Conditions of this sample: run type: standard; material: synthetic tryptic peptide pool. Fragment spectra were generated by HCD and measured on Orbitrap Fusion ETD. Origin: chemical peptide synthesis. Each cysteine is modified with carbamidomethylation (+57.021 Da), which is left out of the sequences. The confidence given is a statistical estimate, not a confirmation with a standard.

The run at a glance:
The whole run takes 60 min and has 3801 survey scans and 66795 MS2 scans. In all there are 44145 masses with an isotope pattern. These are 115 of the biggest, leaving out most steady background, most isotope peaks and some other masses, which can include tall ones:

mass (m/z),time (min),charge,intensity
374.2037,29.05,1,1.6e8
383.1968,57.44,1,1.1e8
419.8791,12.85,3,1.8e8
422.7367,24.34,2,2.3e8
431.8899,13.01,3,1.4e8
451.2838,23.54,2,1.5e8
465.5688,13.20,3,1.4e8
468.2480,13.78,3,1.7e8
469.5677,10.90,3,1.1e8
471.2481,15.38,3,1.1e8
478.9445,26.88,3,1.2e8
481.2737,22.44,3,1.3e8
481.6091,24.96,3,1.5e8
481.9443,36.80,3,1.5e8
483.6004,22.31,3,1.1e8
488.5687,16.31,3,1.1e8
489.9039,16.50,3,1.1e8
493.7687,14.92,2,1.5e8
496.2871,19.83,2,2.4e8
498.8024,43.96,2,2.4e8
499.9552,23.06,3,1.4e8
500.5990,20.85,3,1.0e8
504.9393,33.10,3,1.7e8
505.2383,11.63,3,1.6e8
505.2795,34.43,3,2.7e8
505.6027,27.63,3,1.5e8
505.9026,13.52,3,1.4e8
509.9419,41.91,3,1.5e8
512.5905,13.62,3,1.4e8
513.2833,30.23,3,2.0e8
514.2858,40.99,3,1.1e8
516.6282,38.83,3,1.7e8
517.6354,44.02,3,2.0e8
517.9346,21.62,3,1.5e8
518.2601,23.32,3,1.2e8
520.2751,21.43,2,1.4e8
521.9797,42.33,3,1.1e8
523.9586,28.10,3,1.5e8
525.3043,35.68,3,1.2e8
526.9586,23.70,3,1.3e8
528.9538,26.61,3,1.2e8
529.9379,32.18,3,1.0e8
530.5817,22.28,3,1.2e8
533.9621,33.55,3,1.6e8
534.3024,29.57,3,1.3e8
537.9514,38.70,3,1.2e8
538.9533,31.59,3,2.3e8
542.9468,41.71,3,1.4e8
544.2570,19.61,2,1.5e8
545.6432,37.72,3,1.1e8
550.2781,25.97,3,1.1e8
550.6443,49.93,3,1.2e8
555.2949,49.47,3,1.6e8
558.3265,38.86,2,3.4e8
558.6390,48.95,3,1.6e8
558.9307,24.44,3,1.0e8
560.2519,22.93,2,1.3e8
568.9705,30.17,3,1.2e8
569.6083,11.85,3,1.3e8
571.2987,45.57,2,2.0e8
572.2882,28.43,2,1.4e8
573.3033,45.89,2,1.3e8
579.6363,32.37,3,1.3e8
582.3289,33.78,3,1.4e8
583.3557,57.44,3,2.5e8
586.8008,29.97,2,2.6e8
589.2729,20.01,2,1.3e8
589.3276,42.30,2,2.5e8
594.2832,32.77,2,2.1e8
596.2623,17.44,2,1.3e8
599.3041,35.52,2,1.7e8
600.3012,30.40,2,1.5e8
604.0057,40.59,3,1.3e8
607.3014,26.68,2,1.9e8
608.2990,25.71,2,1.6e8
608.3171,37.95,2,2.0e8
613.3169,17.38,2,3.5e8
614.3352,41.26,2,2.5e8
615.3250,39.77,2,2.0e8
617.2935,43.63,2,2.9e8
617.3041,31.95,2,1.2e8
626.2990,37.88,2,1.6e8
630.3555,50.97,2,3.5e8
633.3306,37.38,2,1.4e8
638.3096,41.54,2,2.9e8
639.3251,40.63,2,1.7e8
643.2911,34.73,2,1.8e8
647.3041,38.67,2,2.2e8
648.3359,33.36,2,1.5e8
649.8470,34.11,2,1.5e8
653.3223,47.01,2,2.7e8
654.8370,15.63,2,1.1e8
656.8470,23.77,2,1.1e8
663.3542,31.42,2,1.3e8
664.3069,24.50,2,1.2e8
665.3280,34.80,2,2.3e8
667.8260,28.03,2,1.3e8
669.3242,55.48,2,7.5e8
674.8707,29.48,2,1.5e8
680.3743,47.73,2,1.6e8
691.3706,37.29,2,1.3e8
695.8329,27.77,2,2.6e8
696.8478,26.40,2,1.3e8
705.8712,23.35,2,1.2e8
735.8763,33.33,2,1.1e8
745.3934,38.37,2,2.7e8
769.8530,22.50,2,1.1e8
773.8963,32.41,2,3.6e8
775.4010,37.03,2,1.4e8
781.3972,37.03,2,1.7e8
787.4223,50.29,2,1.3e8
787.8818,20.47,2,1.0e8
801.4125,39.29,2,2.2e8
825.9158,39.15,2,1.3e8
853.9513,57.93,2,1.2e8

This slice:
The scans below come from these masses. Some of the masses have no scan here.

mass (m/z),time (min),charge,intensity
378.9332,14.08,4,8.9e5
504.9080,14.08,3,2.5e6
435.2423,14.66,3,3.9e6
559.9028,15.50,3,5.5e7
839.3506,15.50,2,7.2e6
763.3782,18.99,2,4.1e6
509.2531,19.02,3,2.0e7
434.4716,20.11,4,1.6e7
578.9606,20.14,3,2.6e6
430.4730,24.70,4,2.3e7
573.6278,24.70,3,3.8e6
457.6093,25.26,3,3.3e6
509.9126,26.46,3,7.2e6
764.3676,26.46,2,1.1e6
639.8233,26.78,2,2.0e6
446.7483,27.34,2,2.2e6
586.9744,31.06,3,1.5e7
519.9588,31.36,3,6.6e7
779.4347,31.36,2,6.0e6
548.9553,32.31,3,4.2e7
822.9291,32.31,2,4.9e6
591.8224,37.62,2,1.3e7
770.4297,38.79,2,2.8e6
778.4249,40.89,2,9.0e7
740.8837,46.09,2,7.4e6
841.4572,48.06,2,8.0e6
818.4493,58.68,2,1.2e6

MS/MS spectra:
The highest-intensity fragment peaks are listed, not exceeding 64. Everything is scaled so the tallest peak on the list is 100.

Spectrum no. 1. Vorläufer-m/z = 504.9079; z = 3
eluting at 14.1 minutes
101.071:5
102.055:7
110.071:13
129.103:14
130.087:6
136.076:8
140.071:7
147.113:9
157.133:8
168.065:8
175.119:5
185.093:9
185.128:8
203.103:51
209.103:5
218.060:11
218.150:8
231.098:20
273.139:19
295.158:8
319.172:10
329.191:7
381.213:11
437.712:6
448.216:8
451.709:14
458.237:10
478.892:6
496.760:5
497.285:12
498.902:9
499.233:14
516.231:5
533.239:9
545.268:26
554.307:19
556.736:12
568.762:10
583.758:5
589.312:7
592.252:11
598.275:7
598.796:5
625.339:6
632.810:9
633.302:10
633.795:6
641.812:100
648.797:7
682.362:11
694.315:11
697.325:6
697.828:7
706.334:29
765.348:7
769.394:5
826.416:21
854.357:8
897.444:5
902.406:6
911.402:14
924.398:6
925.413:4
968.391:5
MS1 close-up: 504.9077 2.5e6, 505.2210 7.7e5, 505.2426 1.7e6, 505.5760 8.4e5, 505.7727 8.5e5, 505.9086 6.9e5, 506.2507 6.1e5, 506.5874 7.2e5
Fragment matches:
102.06 imm(E)
110.07 imm(H)
129.10 y1-H2O
130.09 y1-NH3
136.08 imm(Y)
147.11 y1
203.10 a2
209.10 int. AH
218.15 y2
231.10 b2
273.14 b5 2+
295.16 y5 2+
381.21 y3
498.90 parent-H2O 3+
499.23 parent-NH3 3+
545.27 b5
589.31 y5
632.81 y11-H2O 2+
633.30 y11-NH3 2+
633.80 y11-NH3 2+ isotope
641.81 y11 2+
697.33 y12-H2O 2+
697.83 y12-NH3 2+
706.33 y12 2+
924.40 b8
925.41 b8 isotope
Call: TESARYTDAHYAK
ID confidence: 99%

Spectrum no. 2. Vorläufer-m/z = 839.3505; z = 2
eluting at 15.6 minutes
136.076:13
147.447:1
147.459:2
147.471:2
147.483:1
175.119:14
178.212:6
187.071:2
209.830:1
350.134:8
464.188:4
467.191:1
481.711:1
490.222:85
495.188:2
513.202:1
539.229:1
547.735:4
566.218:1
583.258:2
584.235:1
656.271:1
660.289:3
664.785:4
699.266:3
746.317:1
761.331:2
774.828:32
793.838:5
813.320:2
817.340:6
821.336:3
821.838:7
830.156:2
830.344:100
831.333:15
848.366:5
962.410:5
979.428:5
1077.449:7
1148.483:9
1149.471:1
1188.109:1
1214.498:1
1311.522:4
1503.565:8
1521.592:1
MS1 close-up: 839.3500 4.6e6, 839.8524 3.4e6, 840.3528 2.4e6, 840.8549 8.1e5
Fragment matches:
136.08 imm(Y)
175.12 y1
187.07 b2
350.13 b3
464.19 y3
481.71 y8-NH3 2+
490.22 y8 2+
495.19 b4-H2O
513.20 b4
547.74 y9 2+
583.26 y10 2+
584.24 b5
656.27 y11-NH3 2+
660.29 y5-NH3
664.79 y11 2+
699.27 b6
746.32 y12 2+
761.33 y6-NH3
774.83 y13 2+
830.34 parent-H2O 2+
848.37 y7-NH3
962.41 y8-NH3
979.43 y8
1148.48 y10-NH3
1149.47 y10-NH3 isotope
1214.50 b11
Call: EGYYADNSTGRCER
ID confidence: 99%

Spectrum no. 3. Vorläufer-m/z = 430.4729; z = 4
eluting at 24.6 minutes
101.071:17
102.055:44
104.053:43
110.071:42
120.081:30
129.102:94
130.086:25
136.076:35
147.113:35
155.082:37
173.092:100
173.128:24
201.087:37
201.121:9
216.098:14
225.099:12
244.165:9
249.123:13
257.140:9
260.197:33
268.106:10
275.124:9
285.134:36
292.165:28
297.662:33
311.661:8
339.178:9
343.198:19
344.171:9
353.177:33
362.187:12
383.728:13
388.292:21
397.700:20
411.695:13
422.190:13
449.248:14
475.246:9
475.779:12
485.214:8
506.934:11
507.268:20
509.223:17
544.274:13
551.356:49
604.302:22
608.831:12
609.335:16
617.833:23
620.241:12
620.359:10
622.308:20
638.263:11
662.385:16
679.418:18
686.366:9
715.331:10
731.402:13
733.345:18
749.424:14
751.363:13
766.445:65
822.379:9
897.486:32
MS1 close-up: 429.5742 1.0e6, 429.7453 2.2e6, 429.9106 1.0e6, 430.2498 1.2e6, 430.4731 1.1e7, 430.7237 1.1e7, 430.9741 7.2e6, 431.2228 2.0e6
Fragment matches:
101.07 imm(Q)
102.06 imm(E)
104.05 imm(M)
110.07 imm(H)
120.08 imm(F)
129.10 y1-H2O
130.09 y1-NH3
136.08 imm(Y)
147.11 y1
173.09 a2
173.13 int. SI-CO
201.09 b2
201.12 int. SI
216.10 int. SQ
225.10 int. HS
257.14 int. FH-CO
260.20 y2
275.12 int. HH
285.13 int. FH
292.17 int. YK
383.73 y6 2+
388.29 y3
411.70 b7 2+
422.19 int. FHH
449.25 y7 2+
475.25 int. HHSI
485.21 b4
506.93 y12 3+
509.22 int. FHHS
551.36 y4
608.83 y10-H2O 2+
609.34 y10-H2O 2+ isotope
617.83 y10 2+
662.39 y5-NH3
679.42 y5
686.37 y11 2+
749.42 y6-NH3
766.45 y6
897.49 y7
Call: AEFHHSIMSQYKLK
ID confidence: 99%

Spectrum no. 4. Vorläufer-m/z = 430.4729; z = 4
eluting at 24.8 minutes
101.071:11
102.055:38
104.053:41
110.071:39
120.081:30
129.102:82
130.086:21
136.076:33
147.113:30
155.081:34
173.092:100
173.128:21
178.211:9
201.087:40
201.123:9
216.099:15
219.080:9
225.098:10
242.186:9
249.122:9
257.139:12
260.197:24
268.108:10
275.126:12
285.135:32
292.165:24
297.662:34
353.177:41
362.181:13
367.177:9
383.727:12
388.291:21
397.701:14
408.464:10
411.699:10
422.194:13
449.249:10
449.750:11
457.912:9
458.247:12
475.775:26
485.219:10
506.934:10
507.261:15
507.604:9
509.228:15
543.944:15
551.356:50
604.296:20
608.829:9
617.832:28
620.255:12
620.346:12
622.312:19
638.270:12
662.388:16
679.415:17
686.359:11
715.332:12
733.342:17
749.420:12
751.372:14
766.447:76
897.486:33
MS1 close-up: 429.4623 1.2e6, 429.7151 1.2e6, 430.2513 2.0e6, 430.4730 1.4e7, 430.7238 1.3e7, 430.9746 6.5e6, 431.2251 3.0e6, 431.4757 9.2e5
The same precursor as scan 3 and at about the same time. Recurring here: scan 3's y5, y6, y6 2+, y7, y7 2+, y10 2+, y11 2+ and y12 3+.
Fragment matches:
101.07 imm(Q)
102.06 imm(E)
104.05 imm(M)
110.07 imm(H)
120.08 imm(F)
129.10 y1-H2O
130.09 y1-NH3
136.08 imm(Y)
147.11 y1
173.09 a2
173.13 int. SI-CO
201.09 b2
201.12 int. SI
216.10 int. SQ
219.08 int. MS
225.10 int. HS
242.19 y2-H2O
257.14 int. FH-CO
260.20 y2
275.13 int. HH
285.14 int. FH
292.17 int. YK
383.73 y6 2+
388.29 y3
411.70 b7 2+
422.19 int. FHH
449.25 y7 2+
449.75 y7 2+ isotope
457.91 y11 3+
458.25 y11 3+ isotope
485.22 b4
506.93 y12 3+
507.26 int. SQYK
509.23 int. FHHS
551.36 y4
608.83 y10-H2O 2+
617.83 y10 2+
662.39 y5-NH3
679.42 y5
686.36 y11 2+
749.42 y6-NH3
766.45 y6
897.49 y7
Call: AEFHHSIMSQYKLK
ID confidence: 99%

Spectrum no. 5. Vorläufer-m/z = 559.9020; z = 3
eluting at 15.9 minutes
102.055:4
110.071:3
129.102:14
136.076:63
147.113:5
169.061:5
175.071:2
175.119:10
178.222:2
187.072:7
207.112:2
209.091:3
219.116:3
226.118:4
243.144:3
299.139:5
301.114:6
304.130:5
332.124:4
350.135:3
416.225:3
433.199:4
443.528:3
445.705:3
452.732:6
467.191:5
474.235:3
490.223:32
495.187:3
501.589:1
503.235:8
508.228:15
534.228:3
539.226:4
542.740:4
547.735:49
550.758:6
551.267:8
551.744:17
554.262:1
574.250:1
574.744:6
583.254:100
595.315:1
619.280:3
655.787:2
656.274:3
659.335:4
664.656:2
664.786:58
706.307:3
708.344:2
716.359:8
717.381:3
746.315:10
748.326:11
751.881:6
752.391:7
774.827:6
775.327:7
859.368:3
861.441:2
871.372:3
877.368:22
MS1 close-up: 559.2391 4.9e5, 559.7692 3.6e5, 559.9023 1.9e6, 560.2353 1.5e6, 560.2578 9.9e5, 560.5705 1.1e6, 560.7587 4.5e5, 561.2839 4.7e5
Same neutral mass as scan 2, in a different charge state and at about the same time. Recurring here: scan 2's b3, y1, y8 2+, y9 2+, y10 2+, y11 2+, y12 2+ and y13 2+.
Fragment matches:
102.06 a1
136.08 imm(Y)
169.06 b2-H2O
175.12 y1
187.07 b2
301.11 int. ADN
332.12 b3-H2O
350.14 b3
433.20 y7 2+
443.53 y11 3+
490.22 y8 2+
495.19 b4-H2O
539.23 y9-NH3 2+
547.74 y9 2+
574.25 y10-H2O 2+
574.74 y10-NH3 2+
583.25 y10 2+
655.79 y11-H2O 2+
656.27 y11-NH3 2+
664.79 y11 2+
746.32 y12 2+
774.83 y13 2+
775.33 y13 2+ isotope
Call: EGYYADNSTGRCER
ID confidence: 99%

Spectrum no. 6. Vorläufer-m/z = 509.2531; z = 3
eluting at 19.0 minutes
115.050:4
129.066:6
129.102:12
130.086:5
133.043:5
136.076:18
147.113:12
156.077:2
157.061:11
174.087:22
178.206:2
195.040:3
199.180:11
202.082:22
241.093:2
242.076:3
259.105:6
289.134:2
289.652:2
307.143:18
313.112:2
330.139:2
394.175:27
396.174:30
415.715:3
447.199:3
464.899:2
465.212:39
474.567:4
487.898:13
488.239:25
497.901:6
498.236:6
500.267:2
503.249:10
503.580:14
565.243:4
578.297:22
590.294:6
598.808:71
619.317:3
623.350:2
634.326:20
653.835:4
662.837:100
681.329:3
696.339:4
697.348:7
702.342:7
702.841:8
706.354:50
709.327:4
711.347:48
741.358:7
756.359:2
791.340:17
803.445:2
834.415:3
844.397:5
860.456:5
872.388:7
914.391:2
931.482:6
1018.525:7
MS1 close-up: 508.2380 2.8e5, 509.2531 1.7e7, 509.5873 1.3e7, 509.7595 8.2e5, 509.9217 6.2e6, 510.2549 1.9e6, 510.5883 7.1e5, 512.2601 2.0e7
Fragment matches:
129.07 int. GA
129.10 y1-H2O
130.09 y1-NH3
133.04 imm(C(cam))
136.08 imm(Y)
147.11 y1
174.09 a2
202.08 b2
241.09 b3-H2O
242.08 b3-NH3
259.11 b3
289.13 y2-H2O
289.65 y5 2+
307.14 y2
313.11 b4-NH3
330.14 b4
394.18 y3
447.20 y4-H2O
465.21 y4
503.25 parent-H2O 3+
503.58 parent-NH3 3+
578.30 y5
590.29 y10-NH3 2+
598.81 y10 2+
619.32 int. PRTTY
634.33 y11 2+
653.84 y12-H2O 2+
662.84 y12 2+
697.35 y13-H2O 2+
706.35 y13 2+
741.36 y6
Call: NSGAPRTTYLASCK
ID confidence: 99%

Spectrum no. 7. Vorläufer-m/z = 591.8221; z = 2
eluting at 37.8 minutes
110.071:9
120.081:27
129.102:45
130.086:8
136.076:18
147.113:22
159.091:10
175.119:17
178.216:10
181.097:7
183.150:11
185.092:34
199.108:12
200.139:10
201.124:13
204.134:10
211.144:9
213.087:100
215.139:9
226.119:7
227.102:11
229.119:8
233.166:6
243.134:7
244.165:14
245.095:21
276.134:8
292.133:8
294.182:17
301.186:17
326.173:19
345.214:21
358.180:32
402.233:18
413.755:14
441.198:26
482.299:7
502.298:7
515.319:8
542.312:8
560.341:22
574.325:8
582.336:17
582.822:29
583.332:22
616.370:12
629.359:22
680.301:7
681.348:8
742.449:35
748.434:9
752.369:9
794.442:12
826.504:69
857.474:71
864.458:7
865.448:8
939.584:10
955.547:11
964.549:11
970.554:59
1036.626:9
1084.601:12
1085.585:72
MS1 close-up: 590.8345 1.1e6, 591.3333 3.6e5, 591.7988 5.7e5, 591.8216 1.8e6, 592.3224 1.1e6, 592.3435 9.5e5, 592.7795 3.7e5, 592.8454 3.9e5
Fragment matches:
129.10 y1-H2O
130.09 y1-NH3
147.11 y1
185.09 a2
201.12 int. DI-CO
213.09 b2
215.14 int. LT
229.12 int. DI
244.17 y2
301.19 y3
326.17 b3
402.23 y4
441.20 b4
515.32 y5
582.82 parent-H2O 2+
583.33 parent-H2O 2+ isotope
629.36 y6
742.45 y7
857.47 y8
864.46 b8-H2O
865.45 b8-NH3
970.55 y9
1085.59 y10
Call: PDIDLNLTGPK
ID confidence: 99%

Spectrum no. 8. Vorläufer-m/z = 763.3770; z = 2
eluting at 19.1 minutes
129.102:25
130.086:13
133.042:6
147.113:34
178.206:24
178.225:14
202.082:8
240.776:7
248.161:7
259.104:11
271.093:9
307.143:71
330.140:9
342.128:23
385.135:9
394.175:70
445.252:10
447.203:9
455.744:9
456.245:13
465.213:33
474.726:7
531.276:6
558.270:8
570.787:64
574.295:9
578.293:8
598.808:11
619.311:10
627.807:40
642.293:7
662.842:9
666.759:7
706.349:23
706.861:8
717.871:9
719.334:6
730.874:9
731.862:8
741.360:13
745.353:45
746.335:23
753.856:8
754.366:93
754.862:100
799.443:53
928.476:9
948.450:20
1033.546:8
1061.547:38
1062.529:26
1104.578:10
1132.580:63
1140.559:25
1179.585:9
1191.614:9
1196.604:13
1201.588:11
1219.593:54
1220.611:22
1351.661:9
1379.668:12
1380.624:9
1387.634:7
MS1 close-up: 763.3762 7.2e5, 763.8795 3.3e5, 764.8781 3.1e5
Same neutral mass as scan 6, at another charge and at about the same time. Recurring here: scan 6's y2, y3, y4, y5, y6, y10 2+, y12 2+ and y13 2+.
Fragment matches:
129.10 y1-H2O
130.09 y1-NH3
133.04 imm(C(cam))
147.11 y1
202.08 b2
259.10 b3
307.14 y2
330.14 b4
394.18 y3
447.20 y4-H2O
465.21 y4
474.73 b9 2+
531.28 b10 2+
558.27 b11-NH3 2+
578.29 y5
598.81 y10 2+
619.31 int. PRTTY
662.84 y12 2+
706.35 y13 2+
706.86 y13 2+ isotope
741.36 y6
754.37 parent-H2O 2+
754.86 parent-NH3 2+
948.45 b9
1033.55 a10
1061.55 b10
1104.58 a11
1132.58 b11
1179.59 y10-NH3
1191.61 a12
1196.60 y10
1201.59 b12-H2O
1219.59 b12
1220.61 b12 isotope
1379.67 b13
Call: NSGAPRTTYLASCK
ID confidence: 99%

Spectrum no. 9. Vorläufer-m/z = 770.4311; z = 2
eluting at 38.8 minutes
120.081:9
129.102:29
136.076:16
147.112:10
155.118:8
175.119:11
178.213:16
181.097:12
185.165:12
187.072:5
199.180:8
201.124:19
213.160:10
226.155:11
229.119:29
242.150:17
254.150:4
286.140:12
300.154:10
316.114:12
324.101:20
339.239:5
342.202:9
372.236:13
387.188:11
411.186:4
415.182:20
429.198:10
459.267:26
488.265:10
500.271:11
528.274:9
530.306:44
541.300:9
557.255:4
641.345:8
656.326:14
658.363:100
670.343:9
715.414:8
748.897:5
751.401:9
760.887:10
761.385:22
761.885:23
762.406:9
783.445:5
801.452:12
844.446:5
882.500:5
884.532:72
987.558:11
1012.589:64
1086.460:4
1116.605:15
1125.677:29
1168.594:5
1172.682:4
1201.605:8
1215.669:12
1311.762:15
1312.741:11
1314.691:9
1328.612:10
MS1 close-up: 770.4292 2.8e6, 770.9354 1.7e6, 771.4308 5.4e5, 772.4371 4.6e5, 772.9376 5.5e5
Fragment matches:
129.10 y1-H2O
147.11 y1
187.07 int. EG
201.12 a2
229.12 b2
242.15 int. LQ
286.14 b3
300.15 int. GEL
316.11 int. EGE
372.24 y3
387.19 a4
415.18 b4
429.20 int. EGEL
459.27 y4
500.27 a5
528.27 b5
530.31 y5
641.35 y6-NH3
656.33 b6
658.36 y6
751.40 b7-H2O
882.50 b8
884.53 y8
1012.59 y9
1125.68 y10
Call: VEGELQLIQASS[Dehydrated]RK
ID confidence: 75%
Other candidates: VEGELQLIQAS[Dehydrated]SRK, 15%
The doubt is over which residue is modified.

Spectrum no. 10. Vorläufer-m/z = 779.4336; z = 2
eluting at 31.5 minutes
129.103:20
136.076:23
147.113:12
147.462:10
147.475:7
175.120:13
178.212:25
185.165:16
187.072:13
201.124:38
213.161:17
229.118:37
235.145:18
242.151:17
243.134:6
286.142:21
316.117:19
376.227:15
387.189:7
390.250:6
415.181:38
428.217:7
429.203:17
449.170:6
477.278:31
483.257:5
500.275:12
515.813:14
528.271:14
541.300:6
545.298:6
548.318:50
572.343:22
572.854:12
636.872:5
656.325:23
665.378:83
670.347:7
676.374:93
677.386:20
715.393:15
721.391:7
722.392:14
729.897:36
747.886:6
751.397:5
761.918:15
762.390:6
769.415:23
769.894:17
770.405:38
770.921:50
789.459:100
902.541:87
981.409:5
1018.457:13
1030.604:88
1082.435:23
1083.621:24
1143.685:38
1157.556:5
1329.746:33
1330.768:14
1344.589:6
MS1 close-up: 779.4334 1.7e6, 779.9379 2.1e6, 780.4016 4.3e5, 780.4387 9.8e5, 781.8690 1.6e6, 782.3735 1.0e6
Fragment matches:
129.10 y1-H2O
147.11 y1
187.07 int. EG
201.12 a2
229.12 b2
242.15 int. LQ
243.13 int. EL
286.14 b3
316.12 int. EGE
387.19 a4
390.25 y3
415.18 b4
428.22 int. GELQ
429.20 int. EGEL
477.28 y4
500.28 a5
515.81 y9 2+
528.27 b5
548.32 y5
572.34 y10 2+
572.85 y10 2+ isotope
636.87 y11 2+
656.33 b6
665.38 y12 2+
676.37 y6
677.39 y6 isotope
721.39 y13-NH3 2+
729.90 y13 2+
751.40 b7-H2O
769.42 b7
770.92 parent-NH3 2+
789.46 y7
902.54 y8
1030.60 y9
1143.69 y10
1329.75 y12
1330.77 y12 isotope
Call: VEGELQLIQASSRK
ID confidence: 99%

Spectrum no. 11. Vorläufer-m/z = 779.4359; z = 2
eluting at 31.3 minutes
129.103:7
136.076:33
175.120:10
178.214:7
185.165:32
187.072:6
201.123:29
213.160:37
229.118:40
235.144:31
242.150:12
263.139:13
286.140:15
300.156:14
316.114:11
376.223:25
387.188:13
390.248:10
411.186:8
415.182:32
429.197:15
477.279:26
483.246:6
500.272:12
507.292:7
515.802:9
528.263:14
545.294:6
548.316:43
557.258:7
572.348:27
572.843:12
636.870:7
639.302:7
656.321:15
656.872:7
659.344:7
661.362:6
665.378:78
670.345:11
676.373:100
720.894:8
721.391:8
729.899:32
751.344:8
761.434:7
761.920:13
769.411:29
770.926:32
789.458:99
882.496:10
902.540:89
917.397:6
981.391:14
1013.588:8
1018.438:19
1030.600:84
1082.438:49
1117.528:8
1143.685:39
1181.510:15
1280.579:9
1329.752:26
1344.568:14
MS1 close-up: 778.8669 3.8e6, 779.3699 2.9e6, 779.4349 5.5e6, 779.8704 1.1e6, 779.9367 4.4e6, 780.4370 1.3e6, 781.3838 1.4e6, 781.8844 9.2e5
Same precursor as scan 10 and at about the same time. The peaks in common include scan 10's y9, y9 2+, y10, y10 2+, y11 2+, y12, y12 2+ and y13 2+.
Fragment matches:
129.10 y1-H2O
187.07 int. EG
201.12 a2
229.12 b2
242.15 int. LQ
286.14 b3
300.16 int. GEL
316.11 int. EGE
387.19 a4
390.25 y3
415.18 b4
429.20 int. EGEL
477.28 y4
500.27 a5
507.29 y9-NH3 2+
515.80 y9 2+
528.26 b5
548.32 y5
572.35 y10 2+
572.84 y10 2+ isotope
636.87 y11 2+
639.30 b6-NH3
656.32 b6
656.87 y12-NH3 2+
659.34 y6-NH3
665.38 y12 2+
676.37 y6
720.89 y13-H2O 2+
721.39 y13-NH3 2+
729.90 y13 2+
769.41 b7
770.93 parent-NH3 2+
789.46 y7
882.50 b8
902.54 y8
1030.60 y9
1143.69 y10
1329.75 y12
Call: VEGELQLIQASSRK
ID confidence: 99%

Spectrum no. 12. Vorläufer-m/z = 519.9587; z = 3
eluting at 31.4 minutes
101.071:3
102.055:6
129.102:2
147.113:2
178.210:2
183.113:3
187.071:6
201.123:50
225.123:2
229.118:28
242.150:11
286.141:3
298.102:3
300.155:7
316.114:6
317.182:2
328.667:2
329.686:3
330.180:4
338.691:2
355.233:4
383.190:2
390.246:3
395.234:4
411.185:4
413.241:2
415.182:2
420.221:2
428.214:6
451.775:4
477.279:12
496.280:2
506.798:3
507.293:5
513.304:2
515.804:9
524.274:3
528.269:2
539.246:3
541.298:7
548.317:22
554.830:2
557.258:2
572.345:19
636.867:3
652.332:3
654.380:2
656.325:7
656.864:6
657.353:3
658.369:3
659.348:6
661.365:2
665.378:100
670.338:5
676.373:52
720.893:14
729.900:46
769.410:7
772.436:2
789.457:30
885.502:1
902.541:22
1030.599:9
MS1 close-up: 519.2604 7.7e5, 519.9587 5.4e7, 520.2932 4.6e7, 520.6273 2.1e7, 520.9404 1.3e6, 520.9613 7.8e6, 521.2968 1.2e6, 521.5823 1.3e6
Same neutral mass as scan 10, at another charge and at about the same time. Recurring here: that scan's y7, y8, y9, y9 2+, y10 2+, y11 2+, y12 2+ and y13 2+.
Fragment matches:
101.07 imm(Q)
102.06 imm(E)
129.10 y1-H2O
147.11 y1
187.07 int. EG
201.12 a2
229.12 b2
242.15 int. LQ
286.14 b3
298.10 int. EGE-H2O
300.16 int. GEL
316.11 int. EGE
329.69 y6-H2O 2+
330.18 y6-NH3 2+
338.69 y6 2+
355.23 int. LQL
390.25 y3
395.23 y7 2+
415.18 b4
428.21 int. GELQ
451.78 y8 2+
477.28 y4
506.80 y9-H2O 2+
507.29 y9-NH3 2+
515.80 y9 2+
528.27 b5
548.32 y5
572.35 y10 2+
636.87 y11 2+
656.33 b6
656.86 y12-NH3 2+
658.37 y6-H2O
659.35 y6-NH3
665.38 y12 2+
676.37 y6
720.89 y13-H2O 2+
729.90 y13 2+
769.41 b7
772.44 y7-NH3
789.46 y7
902.54 y8
1030.60 y9
Call: VEGELQLIQASSRK
ID confidence: 99%

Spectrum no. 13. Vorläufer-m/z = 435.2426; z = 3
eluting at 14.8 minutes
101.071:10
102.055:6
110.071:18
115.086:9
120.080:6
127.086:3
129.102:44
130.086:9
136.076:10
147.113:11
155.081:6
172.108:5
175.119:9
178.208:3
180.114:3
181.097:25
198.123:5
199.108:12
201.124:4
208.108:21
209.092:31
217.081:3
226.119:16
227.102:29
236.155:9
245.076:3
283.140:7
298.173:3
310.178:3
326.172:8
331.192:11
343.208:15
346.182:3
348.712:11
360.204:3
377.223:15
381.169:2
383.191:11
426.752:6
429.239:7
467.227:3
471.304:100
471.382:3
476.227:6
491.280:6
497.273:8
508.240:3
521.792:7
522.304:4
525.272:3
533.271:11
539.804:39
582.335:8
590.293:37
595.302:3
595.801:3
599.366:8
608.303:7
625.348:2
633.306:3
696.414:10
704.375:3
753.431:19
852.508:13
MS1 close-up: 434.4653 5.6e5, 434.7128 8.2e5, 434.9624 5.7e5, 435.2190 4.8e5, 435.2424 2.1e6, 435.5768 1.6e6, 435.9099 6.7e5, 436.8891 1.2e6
Fragment matches:
101.07 a1
102.06 imm(E)
127.09 int. GP-CO
129.10 y1-H2O
130.09 y1-NH3
147.11 y1
155.08 int. GP
198.12 a2
199.11 int. PE-CO
208.11 b2-H2O
209.09 b2-NH3
226.12 b2
227.10 int. PE
236.16 y4 2+
283.14 int. GPQ
326.17 int. PEV
348.71 y6 2+
360.20 y10 3+
377.22 y7 2+
383.19 int. PEVG
426.75 y8 2+
429.24 parent-H2O 3+
471.30 y4
491.28 y9 2+
533.27 b5-H2O
539.80 y10 2+
582.34 y5-NH3
590.29 b6-H2O
599.37 y5
608.30 b6
696.41 y6
753.43 y7
852.51 y8
Call: QPPEVGPQPARK
ID confidence: 99%

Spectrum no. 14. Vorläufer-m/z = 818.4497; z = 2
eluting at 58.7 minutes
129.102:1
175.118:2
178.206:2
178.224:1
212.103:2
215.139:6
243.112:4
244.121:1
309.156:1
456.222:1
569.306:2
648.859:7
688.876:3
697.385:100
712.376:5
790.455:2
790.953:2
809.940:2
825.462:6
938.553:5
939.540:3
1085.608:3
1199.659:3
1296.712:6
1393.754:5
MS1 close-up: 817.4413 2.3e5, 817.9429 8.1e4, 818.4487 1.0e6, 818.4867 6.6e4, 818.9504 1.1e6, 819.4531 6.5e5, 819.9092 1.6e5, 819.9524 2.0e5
Fragment matches:
175.12 y1
212.10 int. PN
215.14 a2
309.16 int. PPN
456.22 int. PPNF
569.31 int. PPNFL
648.86 y10 2+
688.88 y11-NH3 2+
697.39 y11 2+
712.38 y5
809.94 parent-NH3 2+
825.46 y6
938.55 y7
1085.61 y8
1199.66 y9
1296.71 y10
1393.75 y11
Call: EIPPNFLLFNLYR
ID confidence: 99%

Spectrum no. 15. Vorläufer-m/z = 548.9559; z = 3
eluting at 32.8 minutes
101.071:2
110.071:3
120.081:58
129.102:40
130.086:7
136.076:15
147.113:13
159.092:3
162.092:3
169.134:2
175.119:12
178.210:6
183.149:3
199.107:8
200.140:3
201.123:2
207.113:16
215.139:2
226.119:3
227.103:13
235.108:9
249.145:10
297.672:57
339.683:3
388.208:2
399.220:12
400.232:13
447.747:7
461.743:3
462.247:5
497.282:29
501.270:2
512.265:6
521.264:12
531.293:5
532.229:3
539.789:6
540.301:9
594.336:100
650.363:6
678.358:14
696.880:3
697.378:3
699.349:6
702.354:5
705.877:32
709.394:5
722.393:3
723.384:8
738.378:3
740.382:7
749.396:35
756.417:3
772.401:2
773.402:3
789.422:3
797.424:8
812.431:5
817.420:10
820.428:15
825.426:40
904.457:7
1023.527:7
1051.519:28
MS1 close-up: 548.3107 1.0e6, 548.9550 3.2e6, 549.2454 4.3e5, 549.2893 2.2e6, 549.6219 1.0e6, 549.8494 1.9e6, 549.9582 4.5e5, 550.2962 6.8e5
Fragment matches:
101.07 imm(Q)
120.08 imm(F)
175.12 y1
199.11 int. PE-CO
207.11 a2
226.12 int. PQ
227.10 int. PE
235.11 b2
249.15 y4 2+
297.67 y5 2+
339.68 b6 2+
400.23 y3
461.74 b8 2+
497.28 y4
594.34 y5
650.36 a6
678.36 b6
696.88 y12-H2O 2+
697.38 y12-H2O 2+ isotope
705.88 y12 2+
723.38 y6
740.38 y13-H2O 2+
749.40 y13 2+
797.42 a7
820.43 y7
825.43 b7
1023.53 a9
1051.52 b9
Call: FSSSRLFPEPPPQR
ID confidence: 99%

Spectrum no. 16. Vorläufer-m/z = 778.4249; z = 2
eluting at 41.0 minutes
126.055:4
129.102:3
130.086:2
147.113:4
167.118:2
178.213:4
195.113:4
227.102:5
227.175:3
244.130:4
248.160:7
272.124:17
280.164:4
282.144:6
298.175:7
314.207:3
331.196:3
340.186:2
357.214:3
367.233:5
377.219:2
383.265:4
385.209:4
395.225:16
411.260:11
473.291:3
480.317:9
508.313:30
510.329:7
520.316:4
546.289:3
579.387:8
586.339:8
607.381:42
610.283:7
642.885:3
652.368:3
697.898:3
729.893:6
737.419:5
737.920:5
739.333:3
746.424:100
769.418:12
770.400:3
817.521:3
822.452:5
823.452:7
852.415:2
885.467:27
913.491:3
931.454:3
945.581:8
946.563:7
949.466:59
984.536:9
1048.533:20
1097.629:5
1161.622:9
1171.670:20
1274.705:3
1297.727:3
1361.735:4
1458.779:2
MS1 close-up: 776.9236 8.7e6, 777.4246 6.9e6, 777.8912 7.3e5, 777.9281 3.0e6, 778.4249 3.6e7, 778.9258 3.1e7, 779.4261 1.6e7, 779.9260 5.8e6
Fragment matches:
129.10 y1-H2O
130.09 y1-NH3
147.11 y1
167.12 a2
195.11 b2
227.18 int. LI
248.16 y2
280.16 int. PSL-H2O
282.14 b3
298.18 int. PSL
314.21 int. SLI
331.20 y3-CH4SO
340.19 int. PLE
367.23 a4
377.22 b4-H2O
395.23 b4
411.26 int. PSLI
480.32 a5
508.31 b5
510.33 int. PSLIV
546.29 y5-CH4SO
579.39 a6
607.38 b6
610.28 y5
697.90 y13-CH4SO 2+
729.89 y13 2+
739.33 y6
746.42 parent-CH4SO 2+
769.42 parent-H2O 2+
817.52 b8
852.42 y7
885.47 y8-CH4SO
931.45 y8-H2O
946.56 b9
949.47 y8
984.54 y9-CH4SO
1048.53 y9
1097.63 y10-CH4SO
1274.71 y11
1297.73 y12-CH4SO
1361.74 y12
1458.78 y13
Call: PPSLIVPLESQM[Oxidation]TK
ID confidence: 99%

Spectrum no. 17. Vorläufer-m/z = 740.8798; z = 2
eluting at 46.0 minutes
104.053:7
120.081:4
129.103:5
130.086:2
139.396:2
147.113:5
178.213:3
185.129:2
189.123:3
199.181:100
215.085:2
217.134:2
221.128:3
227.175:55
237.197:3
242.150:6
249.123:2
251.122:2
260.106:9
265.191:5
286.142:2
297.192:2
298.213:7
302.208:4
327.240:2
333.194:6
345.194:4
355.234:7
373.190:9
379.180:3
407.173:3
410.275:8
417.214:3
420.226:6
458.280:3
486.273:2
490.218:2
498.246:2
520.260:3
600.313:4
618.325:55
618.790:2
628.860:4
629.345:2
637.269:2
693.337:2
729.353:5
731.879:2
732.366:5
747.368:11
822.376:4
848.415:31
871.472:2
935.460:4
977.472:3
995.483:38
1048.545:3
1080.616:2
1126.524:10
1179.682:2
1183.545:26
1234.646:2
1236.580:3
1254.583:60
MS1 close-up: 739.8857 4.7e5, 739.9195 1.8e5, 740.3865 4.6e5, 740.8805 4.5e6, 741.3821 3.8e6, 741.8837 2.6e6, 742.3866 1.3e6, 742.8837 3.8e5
Fragment matches:
104.05 imm(M)
120.08 imm(F)
129.10 y1-H2O
130.09 y1-NH3
147.11 y1
185.13 int. IA
199.18 a2
221.13 int. FT-CO
227.18 b2
242.15 int. IAG
249.12 int. FT
260.11 int. AGM
286.14 int. PTS
298.21 b3
327.24 a4
333.19 y2
355.23 b4
373.19 int. IAGM
407.17 int. AGMF
420.23 y3
458.28 a5
486.27 b5
498.25 y8 2+
600.31 y5-H2O
618.33 y5
618.79 y11-H2O 2+
729.35 y6-H2O
731.88 parent-H2O 2+
732.37 parent-NH3 2+
747.37 y6
848.42 y7
977.47 y8-H2O
995.48 y8
1126.52 y9
1183.55 y10
1236.58 y11-H2O
1254.58 y11
Call: LIAGMFTEPTSWK
ID confidence: 99%

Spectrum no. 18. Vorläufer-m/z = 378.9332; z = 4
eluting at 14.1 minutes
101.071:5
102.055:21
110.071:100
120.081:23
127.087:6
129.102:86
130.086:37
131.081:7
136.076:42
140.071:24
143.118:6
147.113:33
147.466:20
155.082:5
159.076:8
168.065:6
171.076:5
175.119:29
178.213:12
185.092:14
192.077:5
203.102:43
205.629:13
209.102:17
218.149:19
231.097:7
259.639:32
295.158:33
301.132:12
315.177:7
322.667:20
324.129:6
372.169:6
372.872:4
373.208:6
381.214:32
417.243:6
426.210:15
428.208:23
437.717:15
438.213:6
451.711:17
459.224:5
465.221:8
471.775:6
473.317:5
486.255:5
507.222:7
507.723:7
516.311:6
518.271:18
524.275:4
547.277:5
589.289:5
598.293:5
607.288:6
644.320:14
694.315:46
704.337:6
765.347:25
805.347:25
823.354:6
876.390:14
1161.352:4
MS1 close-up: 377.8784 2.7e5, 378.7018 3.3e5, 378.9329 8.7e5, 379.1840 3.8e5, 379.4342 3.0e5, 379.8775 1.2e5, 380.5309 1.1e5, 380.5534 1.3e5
Same neutral mass as scan 1, in a different charge state and at about the same time. Recurring here: that scan's b2, y1, y2, y3 and y5 2+.
Fragment matches:
102.06 imm(E)
110.07 imm(H)
129.10 y1-H2O
130.09 y1-NH3
131.08 int. SA-CO
136.08 imm(Y)
147.11 y1
159.08 int. SA
203.10 a2
209.10 int. AH
218.15 y2
231.10 b2
259.64 y4 2+
295.16 y5 2+
301.13 int. HY
315.18 int. SAR
324.13 int. DAH
372.17 int. AHY
381.21 y3
428.21 y11 3+
518.27 y4
598.29 y10 2+
704.34 y6
Call: TESARYTDAHYAK
ID confidence: 99%

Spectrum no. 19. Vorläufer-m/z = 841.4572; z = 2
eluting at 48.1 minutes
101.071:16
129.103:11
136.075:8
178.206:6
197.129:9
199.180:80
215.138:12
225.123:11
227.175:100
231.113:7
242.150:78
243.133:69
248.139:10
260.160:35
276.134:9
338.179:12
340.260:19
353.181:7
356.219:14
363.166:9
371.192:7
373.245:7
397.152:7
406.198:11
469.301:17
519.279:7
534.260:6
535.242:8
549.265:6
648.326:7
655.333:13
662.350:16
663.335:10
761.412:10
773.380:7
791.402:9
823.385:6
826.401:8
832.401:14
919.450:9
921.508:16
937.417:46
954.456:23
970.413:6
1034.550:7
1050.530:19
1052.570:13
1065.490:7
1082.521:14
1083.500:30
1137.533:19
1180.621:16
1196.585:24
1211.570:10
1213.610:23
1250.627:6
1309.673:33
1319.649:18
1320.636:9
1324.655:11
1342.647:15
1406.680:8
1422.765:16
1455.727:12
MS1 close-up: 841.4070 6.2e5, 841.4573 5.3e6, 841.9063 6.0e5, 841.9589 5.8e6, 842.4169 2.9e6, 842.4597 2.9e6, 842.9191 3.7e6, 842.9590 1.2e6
Fragment matches:
101.07 imm(Q)
136.08 imm(Y)
199.18 a2
227.18 b2
242.15 y2-H2O
243.13 y2-NH3
260.16 y2
340.26 b3
353.18 int. QEL-H2O
356.22 y3-NH3
371.19 int. QEL
373.25 y3
406.20 int. LEY
469.30 b4
519.28 int. LLEY
534.26 int. YQEL
535.24 int. LEYE
549.27 int. EKYQ
655.33 b10 2+
761.41 b6
921.51 y7
1034.55 b8-H2O
1050.53 y8
1052.57 b8
1180.62 b9
1196.59 y9-NH3
1213.61 y9
1309.67 b10
1324.66 y10-H2O
1342.65 y10
1422.77 b11
1455.73 y11
Call: LLLEYEKYQELQL
ID confidence: 99%

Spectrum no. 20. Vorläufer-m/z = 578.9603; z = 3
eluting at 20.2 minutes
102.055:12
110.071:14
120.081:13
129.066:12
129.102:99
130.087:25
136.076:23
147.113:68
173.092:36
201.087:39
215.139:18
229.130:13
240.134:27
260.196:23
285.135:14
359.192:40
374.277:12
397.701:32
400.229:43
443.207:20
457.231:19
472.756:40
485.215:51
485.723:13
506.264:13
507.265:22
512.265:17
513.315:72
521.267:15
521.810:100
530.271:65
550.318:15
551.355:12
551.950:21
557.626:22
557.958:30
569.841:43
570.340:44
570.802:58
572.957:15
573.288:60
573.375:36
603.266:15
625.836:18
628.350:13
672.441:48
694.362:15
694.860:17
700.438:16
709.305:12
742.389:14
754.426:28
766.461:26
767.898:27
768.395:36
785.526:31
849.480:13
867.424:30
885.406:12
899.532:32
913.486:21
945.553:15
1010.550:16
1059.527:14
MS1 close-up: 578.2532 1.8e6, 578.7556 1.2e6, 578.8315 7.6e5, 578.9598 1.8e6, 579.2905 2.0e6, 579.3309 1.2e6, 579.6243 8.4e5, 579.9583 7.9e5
Relative to scan 3, the neutral mass is about 16.00 Da heavier. Shared peaks include scan 3's b2, b4, y1, y2 and y4. Shifted by that mass, divided by the ion's charge: scan 3's y7 to 913.49, y10 2+ to 625.84, y11 2+ to 694.36, y12 3+ to 512.27.
Fragment matches:
102.06 imm(E)
110.07 imm(H)
120.08 imm(F)
129.10 y1-H2O
130.09 y1-NH3
136.08 imm(Y)
147.11 y1
173.09 a2
201.09 b2
260.20 y2
485.22 b4
512.27 y12 3+
551.36 y4
557.63 parent-CH4SO 3+
557.96 parent-CH4SO 3+ isotope
572.96 parent-H2O 3+
573.29 parent-NH3 3+
625.84 y10 2+
694.36 y11 2+
694.86 y11 2+ isotope
709.31 b6
767.90 y12 2+
768.40 y12 2+ isotope
849.48 y7-CH4SO
913.49 y7
Call: AEFHHSIM[Oxidation]SQYKLK
ID confidence: 99%

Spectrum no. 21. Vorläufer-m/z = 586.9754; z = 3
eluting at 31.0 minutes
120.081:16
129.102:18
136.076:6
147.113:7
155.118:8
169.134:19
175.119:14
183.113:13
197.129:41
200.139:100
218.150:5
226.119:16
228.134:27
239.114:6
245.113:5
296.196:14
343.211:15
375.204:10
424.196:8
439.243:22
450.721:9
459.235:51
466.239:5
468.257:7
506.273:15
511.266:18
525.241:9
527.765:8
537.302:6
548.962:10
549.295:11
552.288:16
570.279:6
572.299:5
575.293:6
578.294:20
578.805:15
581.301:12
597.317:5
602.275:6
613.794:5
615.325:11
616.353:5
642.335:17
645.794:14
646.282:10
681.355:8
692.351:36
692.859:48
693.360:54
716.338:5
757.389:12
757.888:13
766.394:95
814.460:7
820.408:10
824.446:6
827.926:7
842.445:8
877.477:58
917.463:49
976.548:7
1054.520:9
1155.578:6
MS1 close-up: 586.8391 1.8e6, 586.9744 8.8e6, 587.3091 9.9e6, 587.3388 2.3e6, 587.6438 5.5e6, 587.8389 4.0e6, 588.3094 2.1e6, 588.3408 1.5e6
Fragment matches:
120.08 imm(F)
136.08 imm(Y)
175.12 y1
200.14 a2
226.12 int. PQ
228.13 b2
239.11 int. TH
343.21 y3
375.20 b3
450.72 y7-NH3 2+
459.24 y7 2+
468.26 int. TKTH
506.27 y4
511.27 y12 3+
527.77 y8 2+
548.96 y13 3+
549.30 y13 3+ isotope
578.29 y9 2+
578.81 y9 2+ isotope
581.30 parent-NH3 3+
642.34 y10 2+
692.35 y5
692.86 y11 2+
693.36 y11 2+ isotope
757.39 b12 2+
757.89 b12 2+ isotope
766.39 y12 2+
814.46 a7
820.41 y6
824.45 b7-H2O
842.45 b7
917.46 y7
1054.52 y8
1155.58 y9
Call: NLFTKTHPQWYPAR
ID confidence: 99%

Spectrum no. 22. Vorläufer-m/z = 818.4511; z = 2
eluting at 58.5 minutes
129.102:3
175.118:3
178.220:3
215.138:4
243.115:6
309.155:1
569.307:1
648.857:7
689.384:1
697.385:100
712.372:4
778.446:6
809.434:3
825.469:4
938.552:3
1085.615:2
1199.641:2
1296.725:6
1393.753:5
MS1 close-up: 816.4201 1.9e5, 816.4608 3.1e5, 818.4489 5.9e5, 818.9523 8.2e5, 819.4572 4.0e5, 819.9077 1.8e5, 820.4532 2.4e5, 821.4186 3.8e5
The same precursor as scan 14 and at about the same time. The peaks in common include that scan's y6, y7, y8, y9, y10, y10 2+, y11 and y11 2+.
Fragment matches:
175.12 y1
215.14 a2
309.16 int. PPN
569.31 int. PPNFL
648.86 y10 2+
697.39 y11 2+
712.37 y5
809.43 parent-H2O 2+
825.47 y6
938.55 y7
1085.62 y8
1199.64 y9
1296.73 y10
1393.75 y11
Call: EIPPNFLLFNLYR
ID confidence: 99%

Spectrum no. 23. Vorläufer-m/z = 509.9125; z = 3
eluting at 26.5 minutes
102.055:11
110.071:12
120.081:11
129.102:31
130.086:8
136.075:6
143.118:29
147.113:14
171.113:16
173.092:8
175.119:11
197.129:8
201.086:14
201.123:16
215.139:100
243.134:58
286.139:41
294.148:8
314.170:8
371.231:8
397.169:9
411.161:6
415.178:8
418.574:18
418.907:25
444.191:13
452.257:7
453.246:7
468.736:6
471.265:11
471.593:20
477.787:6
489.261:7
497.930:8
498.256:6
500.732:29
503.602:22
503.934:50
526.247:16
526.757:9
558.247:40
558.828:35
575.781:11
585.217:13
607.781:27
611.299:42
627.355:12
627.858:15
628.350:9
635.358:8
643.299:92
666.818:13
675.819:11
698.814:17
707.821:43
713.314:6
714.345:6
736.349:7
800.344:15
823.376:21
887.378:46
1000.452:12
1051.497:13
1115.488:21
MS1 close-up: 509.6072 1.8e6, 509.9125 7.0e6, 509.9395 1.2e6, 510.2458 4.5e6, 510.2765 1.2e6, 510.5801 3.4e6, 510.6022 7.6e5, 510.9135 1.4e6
Fragment matches:
102.06 imm(E)
129.10 y1-H2O
130.09 y1-NH3
143.12 int. AV-CO
147.11 y1
171.11 int. AV
173.09 int. EA-CO
201.09 int. EA
201.12 int. IS
215.14 a2
243.13 b2
286.14 int. AVD
294.15 y2
314.17 b3
415.18 int. EAVD
444.19 y7 2+
468.74 y8-CH4SO 2+
500.73 y8 2+
526.25 y9-CH4SO 2+
526.76 y9-CH4SO 2+ isotope
558.25 y9 2+
575.78 y10-CH4SO 2+
585.22 y4
607.78 y10 2+
611.30 y11-CH4SO 2+
643.30 y11 2+
675.82 y12-CH4SO 2+
698.81 y12-H2O 2+
707.82 y12 2+
713.31 y5
736.35 y6-CH4SO
800.34 y6
823.38 y7-CH4SO
887.38 y7
1000.45 y8
1051.50 y9-CH4SO
1115.49 y9
Call: LEAVDISSKCMM[Oxidation]K
ID confidence: 85%
Other candidates: LEAVDISSKCM[Oxidation]MK, 10%
The doubt is over which residue is modified.

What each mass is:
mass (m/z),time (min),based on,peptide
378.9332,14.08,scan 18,TESARYTDAHYAK
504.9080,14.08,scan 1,TESARYTDAHYAK
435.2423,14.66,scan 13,QPPEVGPQPARK
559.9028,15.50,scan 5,EGYYADNSTGRCER
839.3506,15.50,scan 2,EGYYADNSTGRCER
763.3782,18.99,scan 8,NSGAPRTTYLASCK
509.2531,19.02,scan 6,NSGAPRTTYLASCK
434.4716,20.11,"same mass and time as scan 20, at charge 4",AEFHHSIM[Oxidation]SQYKLK
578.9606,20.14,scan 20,AEFHHSIM[Oxidation]SQYKLK
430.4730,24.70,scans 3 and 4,AEFHHSIMSQYKLK
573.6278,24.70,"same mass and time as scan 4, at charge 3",AEFHHSIMSQYKLK
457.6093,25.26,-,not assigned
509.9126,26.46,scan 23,LEAVDISSKCMM[Oxidation]K (site uncertain)
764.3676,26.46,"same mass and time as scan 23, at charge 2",LEAVDISSKCMM[Oxidation]K (site uncertain)
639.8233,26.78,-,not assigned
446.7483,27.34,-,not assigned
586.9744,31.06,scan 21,NLFTKTHPQWYPAR
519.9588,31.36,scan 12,VEGELQLIQASSRK
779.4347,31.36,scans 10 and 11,VEGELQLIQASSRK
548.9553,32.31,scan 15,FSSSRLFPEPPPQR
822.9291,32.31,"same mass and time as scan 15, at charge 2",FSSSRLFPEPPPQR
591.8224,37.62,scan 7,PDIDLNLTGPK
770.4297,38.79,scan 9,VEGELQLIQASS[Dehydrated]RK (site uncertain)
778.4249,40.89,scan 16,PPSLIVPLESQM[Oxidation]TK
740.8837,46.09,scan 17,LIAGMFTEPTSWK
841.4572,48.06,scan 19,LLLEYEKYQELQL
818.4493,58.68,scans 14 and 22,EIPPNFLLFNLYR